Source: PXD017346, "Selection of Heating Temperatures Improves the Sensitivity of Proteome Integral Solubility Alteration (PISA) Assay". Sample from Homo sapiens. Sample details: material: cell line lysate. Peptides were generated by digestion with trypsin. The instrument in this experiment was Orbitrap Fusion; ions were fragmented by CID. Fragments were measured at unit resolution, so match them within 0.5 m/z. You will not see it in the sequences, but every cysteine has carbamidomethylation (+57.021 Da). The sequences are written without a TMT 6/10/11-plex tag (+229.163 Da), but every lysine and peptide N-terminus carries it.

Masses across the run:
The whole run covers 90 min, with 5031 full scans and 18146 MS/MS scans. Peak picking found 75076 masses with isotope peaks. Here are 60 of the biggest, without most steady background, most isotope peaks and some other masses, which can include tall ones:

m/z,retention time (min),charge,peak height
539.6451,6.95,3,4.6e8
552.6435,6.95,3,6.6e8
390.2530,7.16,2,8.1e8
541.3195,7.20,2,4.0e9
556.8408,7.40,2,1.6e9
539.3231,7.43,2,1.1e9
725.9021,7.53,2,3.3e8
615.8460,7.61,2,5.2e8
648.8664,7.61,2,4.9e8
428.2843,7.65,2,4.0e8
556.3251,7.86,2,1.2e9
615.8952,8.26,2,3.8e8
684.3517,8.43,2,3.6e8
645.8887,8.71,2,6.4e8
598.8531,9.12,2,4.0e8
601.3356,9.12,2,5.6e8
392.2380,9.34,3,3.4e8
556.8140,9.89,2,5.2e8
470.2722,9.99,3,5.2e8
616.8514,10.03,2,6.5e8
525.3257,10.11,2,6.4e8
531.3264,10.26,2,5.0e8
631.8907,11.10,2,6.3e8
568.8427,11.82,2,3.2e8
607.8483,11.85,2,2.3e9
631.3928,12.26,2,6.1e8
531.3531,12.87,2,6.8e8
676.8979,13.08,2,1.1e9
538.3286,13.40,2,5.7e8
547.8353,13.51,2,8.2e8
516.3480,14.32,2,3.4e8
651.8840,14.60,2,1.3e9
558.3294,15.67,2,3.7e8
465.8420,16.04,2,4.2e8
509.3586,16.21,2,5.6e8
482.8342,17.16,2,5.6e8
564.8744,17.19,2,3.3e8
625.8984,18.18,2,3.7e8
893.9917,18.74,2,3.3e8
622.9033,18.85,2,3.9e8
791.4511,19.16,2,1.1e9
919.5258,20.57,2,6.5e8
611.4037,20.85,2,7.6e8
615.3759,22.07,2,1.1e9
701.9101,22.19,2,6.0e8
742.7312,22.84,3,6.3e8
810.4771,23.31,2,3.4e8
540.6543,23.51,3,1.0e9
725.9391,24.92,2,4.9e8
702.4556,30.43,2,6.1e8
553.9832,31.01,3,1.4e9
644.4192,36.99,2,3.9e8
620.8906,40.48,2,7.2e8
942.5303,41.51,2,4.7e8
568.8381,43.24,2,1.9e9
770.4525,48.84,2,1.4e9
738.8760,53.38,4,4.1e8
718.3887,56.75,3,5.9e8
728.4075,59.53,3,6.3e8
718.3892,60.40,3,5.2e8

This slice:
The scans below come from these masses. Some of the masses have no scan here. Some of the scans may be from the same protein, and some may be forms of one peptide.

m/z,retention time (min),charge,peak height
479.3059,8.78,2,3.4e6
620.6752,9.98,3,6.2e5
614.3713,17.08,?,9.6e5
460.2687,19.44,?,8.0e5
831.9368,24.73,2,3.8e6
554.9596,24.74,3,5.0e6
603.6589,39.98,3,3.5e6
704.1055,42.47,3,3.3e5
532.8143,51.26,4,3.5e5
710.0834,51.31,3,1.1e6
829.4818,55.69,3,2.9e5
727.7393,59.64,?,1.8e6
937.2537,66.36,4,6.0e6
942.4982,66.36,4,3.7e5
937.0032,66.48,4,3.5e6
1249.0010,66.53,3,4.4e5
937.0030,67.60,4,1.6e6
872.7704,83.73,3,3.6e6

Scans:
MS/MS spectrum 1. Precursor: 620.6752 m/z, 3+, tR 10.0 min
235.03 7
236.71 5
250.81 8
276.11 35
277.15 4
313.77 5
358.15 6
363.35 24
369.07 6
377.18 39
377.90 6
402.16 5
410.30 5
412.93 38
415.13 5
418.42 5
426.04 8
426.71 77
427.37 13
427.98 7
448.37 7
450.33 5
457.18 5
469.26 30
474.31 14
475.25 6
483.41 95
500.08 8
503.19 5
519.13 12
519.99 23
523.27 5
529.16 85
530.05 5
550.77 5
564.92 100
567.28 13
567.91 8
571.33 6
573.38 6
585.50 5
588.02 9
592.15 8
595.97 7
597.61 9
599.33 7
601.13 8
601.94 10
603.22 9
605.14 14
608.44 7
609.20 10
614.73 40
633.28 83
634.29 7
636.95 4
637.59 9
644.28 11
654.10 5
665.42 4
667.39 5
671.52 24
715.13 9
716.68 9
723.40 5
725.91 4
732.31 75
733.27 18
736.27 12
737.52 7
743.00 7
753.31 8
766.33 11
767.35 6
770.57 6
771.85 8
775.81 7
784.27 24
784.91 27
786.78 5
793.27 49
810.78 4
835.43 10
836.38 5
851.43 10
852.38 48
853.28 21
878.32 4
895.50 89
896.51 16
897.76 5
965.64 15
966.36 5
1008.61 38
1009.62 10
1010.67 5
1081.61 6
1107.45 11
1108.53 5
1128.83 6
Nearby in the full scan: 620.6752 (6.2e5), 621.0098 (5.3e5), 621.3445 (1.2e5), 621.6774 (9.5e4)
Call: RNPGVVIYVNSRPC
Match confidence: 99%
Ion assignments: 250.81 [b2^2], 276.11 [y2], 377.18 [b5^2], 415.13 [y3-17], 426.71 [b6^2], 448.37 [y7^2], 474.31 [b7-18^2], 483.41 [b7^2], 519.13 [y4], 529.16 [b12^3], 564.92 [b8^2], 633.28 [y5], 634.29 [y5 iso1], 671.52 [b10^2], 715.13 [b11^2], 732.31 [y6], 733.27 [y6 iso1], 793.27 [b12^2], 835.43 [b6-17], 836.38 [b6-17 iso1], 895.50 [y7], 896.51 [y7 iso1], 965.64 [b7], 1008.61 [y8], 1009.62 [y8 iso1], 1107.45 [y9], 1108.53 [y9 iso1]

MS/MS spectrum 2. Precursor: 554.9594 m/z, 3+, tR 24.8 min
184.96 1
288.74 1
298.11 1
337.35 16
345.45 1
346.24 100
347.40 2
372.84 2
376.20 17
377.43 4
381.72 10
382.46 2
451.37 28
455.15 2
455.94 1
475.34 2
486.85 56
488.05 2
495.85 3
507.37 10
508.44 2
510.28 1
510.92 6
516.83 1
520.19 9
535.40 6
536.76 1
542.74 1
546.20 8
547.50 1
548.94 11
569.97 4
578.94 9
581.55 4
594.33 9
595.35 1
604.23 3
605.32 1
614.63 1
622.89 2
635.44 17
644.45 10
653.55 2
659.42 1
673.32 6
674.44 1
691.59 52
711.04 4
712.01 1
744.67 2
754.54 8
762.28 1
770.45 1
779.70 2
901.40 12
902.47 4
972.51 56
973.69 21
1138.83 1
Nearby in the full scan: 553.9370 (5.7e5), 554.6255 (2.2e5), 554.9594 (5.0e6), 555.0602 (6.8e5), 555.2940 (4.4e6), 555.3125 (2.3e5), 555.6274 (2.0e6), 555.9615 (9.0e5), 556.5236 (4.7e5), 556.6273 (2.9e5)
Call: ETMYFAPSMK
Match confidence: 99%
Ion assignments: 346.24 [y4^2], 372.84 [y5-18^2], 376.20 [y1], 381.72 [y5^2], 451.37 [b5^2], 486.85 [b6^2], 507.37 [y2], 508.44 [y2 iso1], 535.40 [b7^2], 548.94 [precursor-18^3], 569.97 [b8-18^2], 578.94 [b8^2], 594.33 [y3], 595.35 [y3 iso1], 635.44 [b9-18^2], 644.45 [b9^2], 673.32 [y4-18], 674.44 [y4-18 iso1], 691.59 [y4], 754.54 [b4], 901.40 [b5], 902.47 [b5 iso1], 972.51 [b6], 973.69 [b6 iso1]

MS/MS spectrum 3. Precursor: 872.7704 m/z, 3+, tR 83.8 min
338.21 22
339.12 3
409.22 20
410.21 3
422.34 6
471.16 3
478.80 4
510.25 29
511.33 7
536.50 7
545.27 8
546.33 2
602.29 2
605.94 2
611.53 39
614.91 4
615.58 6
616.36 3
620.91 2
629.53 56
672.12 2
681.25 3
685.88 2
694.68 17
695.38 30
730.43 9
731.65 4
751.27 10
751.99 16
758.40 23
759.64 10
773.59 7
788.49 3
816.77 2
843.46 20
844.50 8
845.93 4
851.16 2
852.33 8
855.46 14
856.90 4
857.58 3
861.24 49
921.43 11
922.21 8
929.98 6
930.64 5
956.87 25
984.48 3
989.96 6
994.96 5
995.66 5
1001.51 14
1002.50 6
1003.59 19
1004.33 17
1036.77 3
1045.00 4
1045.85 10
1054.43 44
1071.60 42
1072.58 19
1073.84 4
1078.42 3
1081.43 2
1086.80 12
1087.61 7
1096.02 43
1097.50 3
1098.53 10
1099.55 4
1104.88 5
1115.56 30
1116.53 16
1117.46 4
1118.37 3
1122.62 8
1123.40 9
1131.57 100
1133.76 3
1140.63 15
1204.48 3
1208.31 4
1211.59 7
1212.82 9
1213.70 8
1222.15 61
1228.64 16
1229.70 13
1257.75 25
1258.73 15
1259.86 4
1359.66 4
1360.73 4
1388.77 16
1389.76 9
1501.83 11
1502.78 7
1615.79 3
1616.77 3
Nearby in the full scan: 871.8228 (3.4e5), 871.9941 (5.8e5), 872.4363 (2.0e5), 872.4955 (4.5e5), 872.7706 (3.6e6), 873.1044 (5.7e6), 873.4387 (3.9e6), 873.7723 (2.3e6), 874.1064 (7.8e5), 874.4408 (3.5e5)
Call: SDIANILDWMLNQDFTTAYR
Match confidence: 99%
Ion assignments: 338.21 [y2], 409.22 [y3], 410.21 [y3 iso1], 510.25 [y4], 511.33 [y4 iso1], 545.27 [b3], 546.33 [b3 iso1], 611.53 [y5], 614.91 [y10^2], 629.53 [b9^2], 685.88 [b10-18^2], 730.43 [b5], 751.27 [b11^2], 758.40 [y6], 773.59 [y12^2], 843.46 [b6], 844.50 [b6 iso1], 855.46 [y7-18], 929.98 [b14^2], 984.48 [y8-17], 1001.51 [y8], 1002.50 [y8 iso1], 1003.59 [b15^2], 1036.77 [y17^2], 1045.00 [b16-18^2], 1054.43 [b16^2], 1071.60 [b8], 1072.58 [b8 iso1], 1096.02 [b17-18^2 or b17-17^2], 1097.50 [y9-18], 1098.53 [y9-17], 1099.55 [y9-17 iso1], 1115.56 [y9], 1116.53 [y9 iso1], 1211.59 [y10-17], 1212.82 [b19-18^2], 1228.64 [y10], 1229.70 [y10 iso1], 1257.75 [b9], 1258.73 [b9 iso1], 1359.66 [y11], 1360.73 [y11 iso1], 1388.77 [b10], 1389.76 [b10 iso1], 1501.83 [b11], 1502.78 [b11 iso1], 1615.79 [b12], 1616.77 [b12 iso1]

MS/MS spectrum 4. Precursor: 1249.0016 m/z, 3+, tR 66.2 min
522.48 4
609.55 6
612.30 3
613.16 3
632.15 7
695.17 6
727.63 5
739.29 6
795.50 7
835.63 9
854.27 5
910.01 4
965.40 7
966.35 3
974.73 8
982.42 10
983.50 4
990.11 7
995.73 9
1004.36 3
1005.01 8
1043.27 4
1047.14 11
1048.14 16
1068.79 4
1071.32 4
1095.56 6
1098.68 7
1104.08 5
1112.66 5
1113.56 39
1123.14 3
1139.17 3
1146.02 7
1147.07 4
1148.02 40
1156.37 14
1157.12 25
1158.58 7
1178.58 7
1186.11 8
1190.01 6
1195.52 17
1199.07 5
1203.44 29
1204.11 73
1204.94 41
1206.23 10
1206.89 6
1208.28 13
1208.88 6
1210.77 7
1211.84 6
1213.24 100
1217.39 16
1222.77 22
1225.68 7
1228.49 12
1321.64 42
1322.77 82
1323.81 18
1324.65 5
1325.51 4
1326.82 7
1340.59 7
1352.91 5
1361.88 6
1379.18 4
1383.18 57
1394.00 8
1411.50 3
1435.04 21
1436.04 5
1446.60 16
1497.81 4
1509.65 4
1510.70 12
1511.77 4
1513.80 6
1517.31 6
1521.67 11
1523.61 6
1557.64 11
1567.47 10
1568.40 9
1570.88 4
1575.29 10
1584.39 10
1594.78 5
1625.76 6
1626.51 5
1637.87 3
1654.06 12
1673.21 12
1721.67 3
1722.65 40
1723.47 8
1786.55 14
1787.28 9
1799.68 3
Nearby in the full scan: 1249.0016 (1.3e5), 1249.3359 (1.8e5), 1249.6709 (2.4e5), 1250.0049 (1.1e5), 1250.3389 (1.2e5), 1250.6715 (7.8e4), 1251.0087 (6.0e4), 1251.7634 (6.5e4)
Call: KLDLDNSGSLSVEEFMSLPELQQNPLVQR
Match confidence: 98%
Ion assignments: 612.30 [y5], 982.42 [y8], 983.50 [y8 iso1], 1047.14 [b15^2], 1095.56 [y9], 1112.66 [b16^2], 1113.56 [y19-18^2], 1156.37 [b17^2], 1204.11 [b18-18^2 or b18-17^2], 1222.77 [y21^2], 1321.64 [y11], 1435.04 [y12], 1436.04 [y12 iso1], 1446.60 [b22^2], 1510.70 [b23^2], 1521.67 [y13], 1567.47 [b24^2]

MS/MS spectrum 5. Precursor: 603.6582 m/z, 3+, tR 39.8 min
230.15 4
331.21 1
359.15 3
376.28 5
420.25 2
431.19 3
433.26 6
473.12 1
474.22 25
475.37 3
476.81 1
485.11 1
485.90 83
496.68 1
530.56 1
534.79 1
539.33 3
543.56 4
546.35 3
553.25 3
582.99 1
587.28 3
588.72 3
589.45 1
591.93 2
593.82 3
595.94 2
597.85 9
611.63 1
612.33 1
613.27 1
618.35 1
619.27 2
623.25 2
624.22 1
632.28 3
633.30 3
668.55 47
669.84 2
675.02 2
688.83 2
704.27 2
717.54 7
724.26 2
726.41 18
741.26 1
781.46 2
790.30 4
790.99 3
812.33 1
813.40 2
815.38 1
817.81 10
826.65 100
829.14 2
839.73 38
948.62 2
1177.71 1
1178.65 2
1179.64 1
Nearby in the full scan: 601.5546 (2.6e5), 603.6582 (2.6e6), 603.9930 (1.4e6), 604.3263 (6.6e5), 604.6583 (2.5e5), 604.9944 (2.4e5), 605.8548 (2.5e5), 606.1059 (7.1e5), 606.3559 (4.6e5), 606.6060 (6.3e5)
Call: EDLHDMLASLGK + a sodium ion in place of a proton (+21.982 Da) (site open)
Match confidence: 90%
Ion assignments: 359.15 [b1], 376.28 [y1], 431.19 [b5^2], 433.26 [y2], 474.22 [b2], 475.37 [b2 iso1], 543.56 [y8^2], 546.35 [y3], 553.25 [b7^2], 587.28 [b3], 588.72 [b8^2], 597.85 [precursor-18^3], 632.28 [b9^2], 668.55 [y10^2], 688.83 [b10^2], 724.26 [b4], 948.62 [y7]

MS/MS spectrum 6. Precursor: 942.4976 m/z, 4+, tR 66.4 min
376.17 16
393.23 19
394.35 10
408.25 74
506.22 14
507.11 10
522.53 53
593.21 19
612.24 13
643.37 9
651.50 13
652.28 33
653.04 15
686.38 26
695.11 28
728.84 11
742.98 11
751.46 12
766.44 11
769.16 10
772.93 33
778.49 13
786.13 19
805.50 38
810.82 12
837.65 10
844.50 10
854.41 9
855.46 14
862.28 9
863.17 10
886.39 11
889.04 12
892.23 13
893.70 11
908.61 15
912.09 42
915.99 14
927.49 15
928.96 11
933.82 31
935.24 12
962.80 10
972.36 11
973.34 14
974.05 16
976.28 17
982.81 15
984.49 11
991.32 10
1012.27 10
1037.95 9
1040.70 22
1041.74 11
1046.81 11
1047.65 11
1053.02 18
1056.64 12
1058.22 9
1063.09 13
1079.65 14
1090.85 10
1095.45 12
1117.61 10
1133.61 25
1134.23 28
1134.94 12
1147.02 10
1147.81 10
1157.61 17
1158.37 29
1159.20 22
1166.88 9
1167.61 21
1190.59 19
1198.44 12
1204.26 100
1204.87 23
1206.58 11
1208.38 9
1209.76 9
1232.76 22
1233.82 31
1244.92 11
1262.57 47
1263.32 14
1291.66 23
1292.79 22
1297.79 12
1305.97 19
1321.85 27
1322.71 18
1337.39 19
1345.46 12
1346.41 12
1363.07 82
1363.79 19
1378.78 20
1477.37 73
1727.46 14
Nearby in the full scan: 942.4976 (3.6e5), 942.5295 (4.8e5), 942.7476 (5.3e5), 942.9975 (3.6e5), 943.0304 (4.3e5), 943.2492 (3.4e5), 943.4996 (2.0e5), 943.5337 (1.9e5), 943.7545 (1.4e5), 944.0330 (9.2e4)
Against scan 4, the neutral mass is about 21.98 Da heavier. Shared peaks include scan 4's y5, y9 and y11. Shifted by that mass, divided by the ion's charge: scan 4's b15^2 to 1058.22, y21^2 to 1233.82.
Call: KLDLDNSGSLSVEEFMSLPELQQNPLVQR + a sodium ion in place of a proton (+21.982 Da) (site open)
Match confidence: 90%
Ion assignments: 408.25 [b3^2], 522.53 [b5^2], 612.24 [y5], 651.50 [b8^2], 695.11 [b9^2], 751.46 [b10^2], 844.50 [b12^2], 854.41 [y7], 984.49 [b14^2], 1040.70 [y17^2], 1058.22 [b15^2], 1095.45 [y9], 1133.61 [y19^2], 1157.61 [b6], 1233.82 [y21^2], 1244.92 [b7], 1262.57 [y22^2], 1305.97 [y23^2], 1321.85 [y11], 1322.71 [y11 iso1], 1363.07 [y24^2]

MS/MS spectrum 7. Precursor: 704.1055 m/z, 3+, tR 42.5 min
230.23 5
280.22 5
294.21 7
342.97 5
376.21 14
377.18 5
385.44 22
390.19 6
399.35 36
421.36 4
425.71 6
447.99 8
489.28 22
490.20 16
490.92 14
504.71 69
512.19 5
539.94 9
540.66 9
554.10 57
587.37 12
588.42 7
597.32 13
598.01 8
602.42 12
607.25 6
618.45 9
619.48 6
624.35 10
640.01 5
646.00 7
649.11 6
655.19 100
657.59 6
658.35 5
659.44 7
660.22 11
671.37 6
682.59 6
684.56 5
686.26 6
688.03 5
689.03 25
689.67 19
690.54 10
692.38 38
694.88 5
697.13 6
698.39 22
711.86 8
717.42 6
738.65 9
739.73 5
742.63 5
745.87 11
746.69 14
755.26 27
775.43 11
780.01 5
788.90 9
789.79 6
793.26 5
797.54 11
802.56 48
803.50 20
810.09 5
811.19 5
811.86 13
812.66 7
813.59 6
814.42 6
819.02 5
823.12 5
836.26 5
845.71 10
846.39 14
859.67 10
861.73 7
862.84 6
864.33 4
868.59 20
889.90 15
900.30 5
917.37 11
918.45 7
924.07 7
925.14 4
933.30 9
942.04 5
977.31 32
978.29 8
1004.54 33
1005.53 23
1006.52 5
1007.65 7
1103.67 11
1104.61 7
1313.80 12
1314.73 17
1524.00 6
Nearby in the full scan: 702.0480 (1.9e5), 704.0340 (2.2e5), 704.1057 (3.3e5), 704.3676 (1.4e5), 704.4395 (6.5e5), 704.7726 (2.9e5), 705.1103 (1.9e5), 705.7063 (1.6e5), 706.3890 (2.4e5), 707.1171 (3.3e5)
Call: KPLPLVSDLSLVQSR
Match confidence: 99%
Ion assignments: 294.21 [b1^2], 390.19 [y3], 399.35 [b3^2], 447.99 [b4^2], 489.28 [y4], 504.71 [b5^2], 554.10 [b6^2], 587.37 [b1], 597.32 [b7^2], 602.42 [y5], 655.19 [b8^2], 657.59 [y12^2], 671.37 [y6-18], 684.56 [b2], 698.39 [precursor-18^3], 755.26 [b10^2], 797.54 [b3], 802.56 [y7], 803.50 [y7 iso1], 811.86 [b11^2], 917.37 [y8], 918.45 [y8 iso1], 1004.54 [y9], 1005.53 [y9 iso1], 1007.65 [b5], 1103.67 [y10], 1104.61 [y10 iso1], 1313.80 [y12], 1524.00 [y14]

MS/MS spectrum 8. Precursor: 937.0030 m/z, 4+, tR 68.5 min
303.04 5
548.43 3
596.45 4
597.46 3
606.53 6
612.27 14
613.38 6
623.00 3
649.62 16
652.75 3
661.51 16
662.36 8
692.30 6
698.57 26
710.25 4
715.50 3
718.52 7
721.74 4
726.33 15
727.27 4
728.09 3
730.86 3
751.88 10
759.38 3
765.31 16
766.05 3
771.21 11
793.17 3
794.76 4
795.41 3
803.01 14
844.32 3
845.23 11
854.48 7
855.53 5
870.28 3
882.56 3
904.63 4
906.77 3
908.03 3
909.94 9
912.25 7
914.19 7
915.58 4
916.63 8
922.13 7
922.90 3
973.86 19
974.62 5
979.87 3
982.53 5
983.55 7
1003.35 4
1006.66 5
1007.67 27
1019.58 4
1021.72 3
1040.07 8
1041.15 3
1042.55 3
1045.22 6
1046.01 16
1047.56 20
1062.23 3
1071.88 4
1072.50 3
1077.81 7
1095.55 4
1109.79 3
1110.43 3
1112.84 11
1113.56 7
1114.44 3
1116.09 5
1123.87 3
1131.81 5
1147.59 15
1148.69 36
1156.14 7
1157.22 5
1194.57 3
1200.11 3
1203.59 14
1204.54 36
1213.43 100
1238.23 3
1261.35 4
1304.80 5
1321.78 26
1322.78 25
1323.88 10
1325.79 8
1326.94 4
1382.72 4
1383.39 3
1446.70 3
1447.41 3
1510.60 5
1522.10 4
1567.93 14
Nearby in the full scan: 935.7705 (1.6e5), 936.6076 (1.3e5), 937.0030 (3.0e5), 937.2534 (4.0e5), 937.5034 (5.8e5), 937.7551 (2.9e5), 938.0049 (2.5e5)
The same neutral mass as scan 4, at another charge, but 2 min later. The peaks in common include that scan's b16^2, b17^2, y5, y8, y9 and y11.
Call: KLDLDNSGSLSVEEFMSLPELQQNPLVQR
Match confidence: 99%
Ion assignments: 303.04 [y2], 612.27 [y5], 613.38 [y5 iso1], 661.51 [y11^2], 726.33 [y6], 727.27 [y6 iso1], 751.88 [b10^2], 854.48 [y7], 855.53 [y7 iso1], 973.86 [b14^2], 982.53 [y8], 1095.55 [y9], 1112.84 [b16^2], 1147.59 [b17-17^2 or b17-18^2], 1156.14 [b17^2], 1203.59 [b18-18^2], 1204.54 [b18-17^2], 1213.43 [y21-18^2], 1321.78 [y11], 1322.78 [y11 iso1], 1325.79 [b20^2]

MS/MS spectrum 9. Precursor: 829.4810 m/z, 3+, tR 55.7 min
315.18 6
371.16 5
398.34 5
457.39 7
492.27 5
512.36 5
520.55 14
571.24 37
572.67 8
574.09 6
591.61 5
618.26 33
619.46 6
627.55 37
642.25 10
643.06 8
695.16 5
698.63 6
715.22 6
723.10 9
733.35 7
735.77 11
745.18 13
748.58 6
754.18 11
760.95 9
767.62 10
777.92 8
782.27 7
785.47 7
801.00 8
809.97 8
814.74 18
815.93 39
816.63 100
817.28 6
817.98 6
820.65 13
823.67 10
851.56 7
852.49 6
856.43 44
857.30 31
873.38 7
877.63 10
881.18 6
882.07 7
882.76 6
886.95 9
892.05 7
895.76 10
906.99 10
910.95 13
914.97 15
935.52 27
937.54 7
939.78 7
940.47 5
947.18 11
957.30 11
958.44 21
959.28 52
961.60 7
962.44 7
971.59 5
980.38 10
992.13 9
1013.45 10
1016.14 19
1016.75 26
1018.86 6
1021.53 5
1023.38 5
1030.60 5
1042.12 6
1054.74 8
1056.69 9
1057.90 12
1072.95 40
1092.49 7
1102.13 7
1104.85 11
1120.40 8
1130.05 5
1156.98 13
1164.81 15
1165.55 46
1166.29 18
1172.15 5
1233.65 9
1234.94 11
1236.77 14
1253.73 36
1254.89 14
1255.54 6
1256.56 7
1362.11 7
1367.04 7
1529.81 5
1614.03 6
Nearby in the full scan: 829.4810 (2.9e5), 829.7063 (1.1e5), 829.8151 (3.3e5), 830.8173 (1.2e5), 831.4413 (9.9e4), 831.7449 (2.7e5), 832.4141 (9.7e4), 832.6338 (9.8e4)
Call: LLDAVDTYIPVPARDLEK
Match confidence: 99%
Ion assignments: 315.18 [a1], 571.24 [b3], 618.26 [y3], 619.46 [y3 iso1], 627.55 [y9^2], 642.25 [b4], 733.35 [y4], 815.93 [y12^2], 823.67 [precursor-18^3], 856.43 [b6], 857.30 [b6 iso1], 873.38 [y13^2], 877.63 [b14^2], 935.52 [b15^2], 957.30 [b7], 958.44 [y15^2], 1016.14 [y16^2], 1072.95 [y17^2], 1120.40 [b8], 1233.65 [b9], 1253.73 [y9], 1254.89 [y9 iso1], 1529.81 [y11]

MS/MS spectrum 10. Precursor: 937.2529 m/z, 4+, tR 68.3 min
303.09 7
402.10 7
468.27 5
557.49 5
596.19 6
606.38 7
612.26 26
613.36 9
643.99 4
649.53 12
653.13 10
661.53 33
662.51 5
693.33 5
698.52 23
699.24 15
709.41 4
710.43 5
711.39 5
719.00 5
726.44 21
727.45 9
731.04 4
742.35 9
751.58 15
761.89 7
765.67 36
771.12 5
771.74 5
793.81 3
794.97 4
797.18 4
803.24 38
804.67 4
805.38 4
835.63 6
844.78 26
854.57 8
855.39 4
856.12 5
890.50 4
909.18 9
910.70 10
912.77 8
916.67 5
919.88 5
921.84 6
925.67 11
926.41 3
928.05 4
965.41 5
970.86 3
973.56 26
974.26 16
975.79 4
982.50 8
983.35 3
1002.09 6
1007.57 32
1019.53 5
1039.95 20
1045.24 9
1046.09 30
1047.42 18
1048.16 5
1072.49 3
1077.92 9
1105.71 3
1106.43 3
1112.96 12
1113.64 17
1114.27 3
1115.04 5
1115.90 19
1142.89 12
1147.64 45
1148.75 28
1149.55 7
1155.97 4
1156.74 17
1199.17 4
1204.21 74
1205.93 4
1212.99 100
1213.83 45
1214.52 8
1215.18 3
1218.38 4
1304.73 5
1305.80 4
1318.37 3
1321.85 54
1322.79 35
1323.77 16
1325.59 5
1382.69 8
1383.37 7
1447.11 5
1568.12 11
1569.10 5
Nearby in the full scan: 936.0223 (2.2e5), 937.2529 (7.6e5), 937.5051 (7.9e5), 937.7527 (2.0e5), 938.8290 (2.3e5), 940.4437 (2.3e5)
Call: KLDLDNSGSLSVEEFMSLPELQQNPLVQR as its M+1 isotope
Match confidence: 65%
Also possible: KLDLDNSGSLSVEEFMSLPELQQN[+0.9840]PLVQR (5%); something unlisted (30%)
Ion assignments under the best match: 303.09 [y2], 612.26 [y5], 613.36 [y5 iso1], 661.53 [y11^2], 726.44 [y6], 727.45 [y6 iso1], 751.58 [b10^2], 794.97 [b11^2], 844.78 [b12^2], 854.57 [y7], 855.39 [y7 iso1], 909.18 [b13^2], 910.70 [b4-18], 973.56 [b14^2], 982.50 [y8], 983.35 [y8 iso1], 1047.42 [b15^2], 1112.96 [b16^2], 1113.64 [y19-18^2], 1212.99 [b18^2], 1304.73 [y11-17], 1305.80 [y11-17 iso1], 1321.85 [y11], 1322.79 [y11 iso1], 1382.69 [b21^2]

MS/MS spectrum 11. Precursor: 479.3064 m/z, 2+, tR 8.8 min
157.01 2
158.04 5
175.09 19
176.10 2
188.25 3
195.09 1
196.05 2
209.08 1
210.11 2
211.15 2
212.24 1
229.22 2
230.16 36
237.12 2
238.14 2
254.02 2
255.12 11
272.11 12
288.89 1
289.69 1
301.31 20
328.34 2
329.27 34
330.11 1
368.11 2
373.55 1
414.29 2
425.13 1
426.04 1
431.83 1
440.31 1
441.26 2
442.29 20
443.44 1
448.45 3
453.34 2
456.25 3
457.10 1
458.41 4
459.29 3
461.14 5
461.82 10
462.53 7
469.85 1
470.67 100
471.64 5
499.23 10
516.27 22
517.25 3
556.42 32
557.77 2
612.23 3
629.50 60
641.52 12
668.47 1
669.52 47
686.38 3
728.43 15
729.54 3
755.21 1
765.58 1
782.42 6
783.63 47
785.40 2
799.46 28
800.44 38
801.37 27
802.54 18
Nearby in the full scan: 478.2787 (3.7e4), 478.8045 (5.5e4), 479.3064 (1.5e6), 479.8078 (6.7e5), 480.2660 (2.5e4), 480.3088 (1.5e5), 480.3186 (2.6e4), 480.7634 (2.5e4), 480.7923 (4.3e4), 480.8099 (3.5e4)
Call: VLGGINR
Match confidence: 80%
Also possible: something unlisted (20%)
Ion assignments: 157.01 [y1-18], 158.04 [y1-17], 175.09 [y1], 230.16 [y4^2], 272.11 [y2-17], 301.31 [a1], 329.27 [b1], 441.26 [y4-18], 442.29 [b2], 443.44 [b2 iso1], 470.67 [precursor-18^2], 499.23 [b3], 516.27 [y5], 517.25 [y5 iso1], 556.42 [b4], 612.23 [y6-17], 629.50 [y6], 641.52 [a5], 669.52 [b5], 783.63 [b6]

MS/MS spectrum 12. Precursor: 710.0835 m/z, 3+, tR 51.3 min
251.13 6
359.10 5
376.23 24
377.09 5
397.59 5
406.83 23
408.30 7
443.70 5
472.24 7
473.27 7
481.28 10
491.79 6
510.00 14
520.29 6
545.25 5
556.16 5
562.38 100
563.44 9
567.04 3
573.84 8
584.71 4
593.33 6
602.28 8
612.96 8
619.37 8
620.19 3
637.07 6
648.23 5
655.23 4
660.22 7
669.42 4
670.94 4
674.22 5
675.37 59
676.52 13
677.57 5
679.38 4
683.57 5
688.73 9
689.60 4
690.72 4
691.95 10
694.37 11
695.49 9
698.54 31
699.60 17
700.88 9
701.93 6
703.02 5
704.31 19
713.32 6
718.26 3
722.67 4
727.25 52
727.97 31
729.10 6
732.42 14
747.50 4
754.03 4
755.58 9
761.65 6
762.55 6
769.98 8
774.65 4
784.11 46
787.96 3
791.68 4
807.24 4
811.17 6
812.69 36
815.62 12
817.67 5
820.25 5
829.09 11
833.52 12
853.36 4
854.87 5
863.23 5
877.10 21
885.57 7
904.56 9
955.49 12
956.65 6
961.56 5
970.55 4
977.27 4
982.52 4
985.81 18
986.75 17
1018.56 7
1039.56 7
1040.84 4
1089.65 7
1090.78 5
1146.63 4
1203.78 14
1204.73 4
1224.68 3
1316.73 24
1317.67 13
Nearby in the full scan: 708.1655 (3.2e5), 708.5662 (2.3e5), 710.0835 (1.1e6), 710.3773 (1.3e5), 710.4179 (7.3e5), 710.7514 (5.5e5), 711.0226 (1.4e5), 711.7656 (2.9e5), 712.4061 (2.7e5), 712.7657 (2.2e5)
Call: ELFLTAGGAGGLHLWK
Match confidence: 99%
Ion assignments: 376.23 [y1], 377.09 [y1 iso1], 406.83 [y4^2], 472.24 [b2], 481.28 [b7^2], 510.00 [b8^2], 562.38 [y2], 563.44 [y2 iso1], 573.84 [b10^2], 612.96 [y10^2], 619.37 [b3], 620.19 [b3 iso1], 675.37 [y3], 676.52 [y3 iso1], 704.31 [precursor-18^3], 727.25 [b13^2], 732.42 [b4], 755.58 [y13^2], 784.11 [b14^2], 812.69 [y4], 829.09 [y14^2], 833.52 [b5], 877.10 [b15^2], 885.57 [y15^2], 904.56 [b6], 961.56 [b7], 982.52 [y6], 1018.56 [b8], 1039.56 [y7], 1089.65 [b9], 1090.78 [b9 iso1], 1146.63 [b10], 1203.78 [b11], 1204.73 [b11 iso1], 1224.68 [y10], 1316.73 [b12], 1317.67 [b12 iso1]

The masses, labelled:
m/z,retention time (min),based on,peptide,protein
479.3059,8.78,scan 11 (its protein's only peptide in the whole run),VLGGINR (uncertain),"STXBP4, if the peptide is right (rests on one peptide)"
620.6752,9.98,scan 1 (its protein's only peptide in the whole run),RNPGVVIYVNSRPC,MRPL43 (rests on one peptide)
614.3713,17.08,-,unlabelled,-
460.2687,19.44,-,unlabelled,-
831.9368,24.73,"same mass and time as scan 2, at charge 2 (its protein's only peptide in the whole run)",ETMYFAPSMK,NAF1 (rests on one peptide)
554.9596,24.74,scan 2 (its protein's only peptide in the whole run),ETMYFAPSMK,NAF1 (rests on one peptide)
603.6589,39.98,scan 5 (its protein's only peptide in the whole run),"EDLHDMLASLGK plus a sodium ion in place of a proton (+21.982 Da), site not determined",MYL12A (or a close relative) (rests on one peptide)
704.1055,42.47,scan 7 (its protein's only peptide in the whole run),KPLPLVSDLSLVQSR,UNC13B (rests on one peptide)
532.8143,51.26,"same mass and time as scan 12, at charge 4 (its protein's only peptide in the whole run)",ELFLTAGGAGGLHLWK,DNAAF10 (rests on one peptide)
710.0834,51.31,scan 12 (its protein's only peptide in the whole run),ELFLTAGGAGGLHLWK,DNAAF10 (rests on one peptide)
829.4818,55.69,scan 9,LLDAVDTYIPVPARDLEK,TUFM
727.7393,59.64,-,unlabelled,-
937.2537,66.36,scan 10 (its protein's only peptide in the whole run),KLDLDNSGSLSVEEFMSLPELQQNPLVQR as its M+1 isotope (uncertain),"PPP3R1, if the peptide is right (rests on one peptide)"
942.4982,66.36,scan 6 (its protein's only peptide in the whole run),"KLDLDNSGSLSVEEFMSLPELQQNPLVQR plus a sodium ion in place of a proton (+21.982 Da), site not determined",PPP3R1 (rests on one peptide)
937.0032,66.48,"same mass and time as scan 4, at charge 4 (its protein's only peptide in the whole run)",KLDLDNSGSLSVEEFMSLPELQQNPLVQR,PPP3R1 (rests on one peptide)
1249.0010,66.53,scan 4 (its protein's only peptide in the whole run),KLDLDNSGSLSVEEFMSLPELQQNPLVQR,PPP3R1 (rests on one peptide)
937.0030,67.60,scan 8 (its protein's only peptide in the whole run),KLDLDNSGSLSVEEFMSLPELQQNPLVQR,PPP3R1 (rests on one peptide)
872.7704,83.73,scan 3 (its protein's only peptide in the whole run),SDIANILDWMLNQDFTTAYR,RFC5 (rests on one peptide)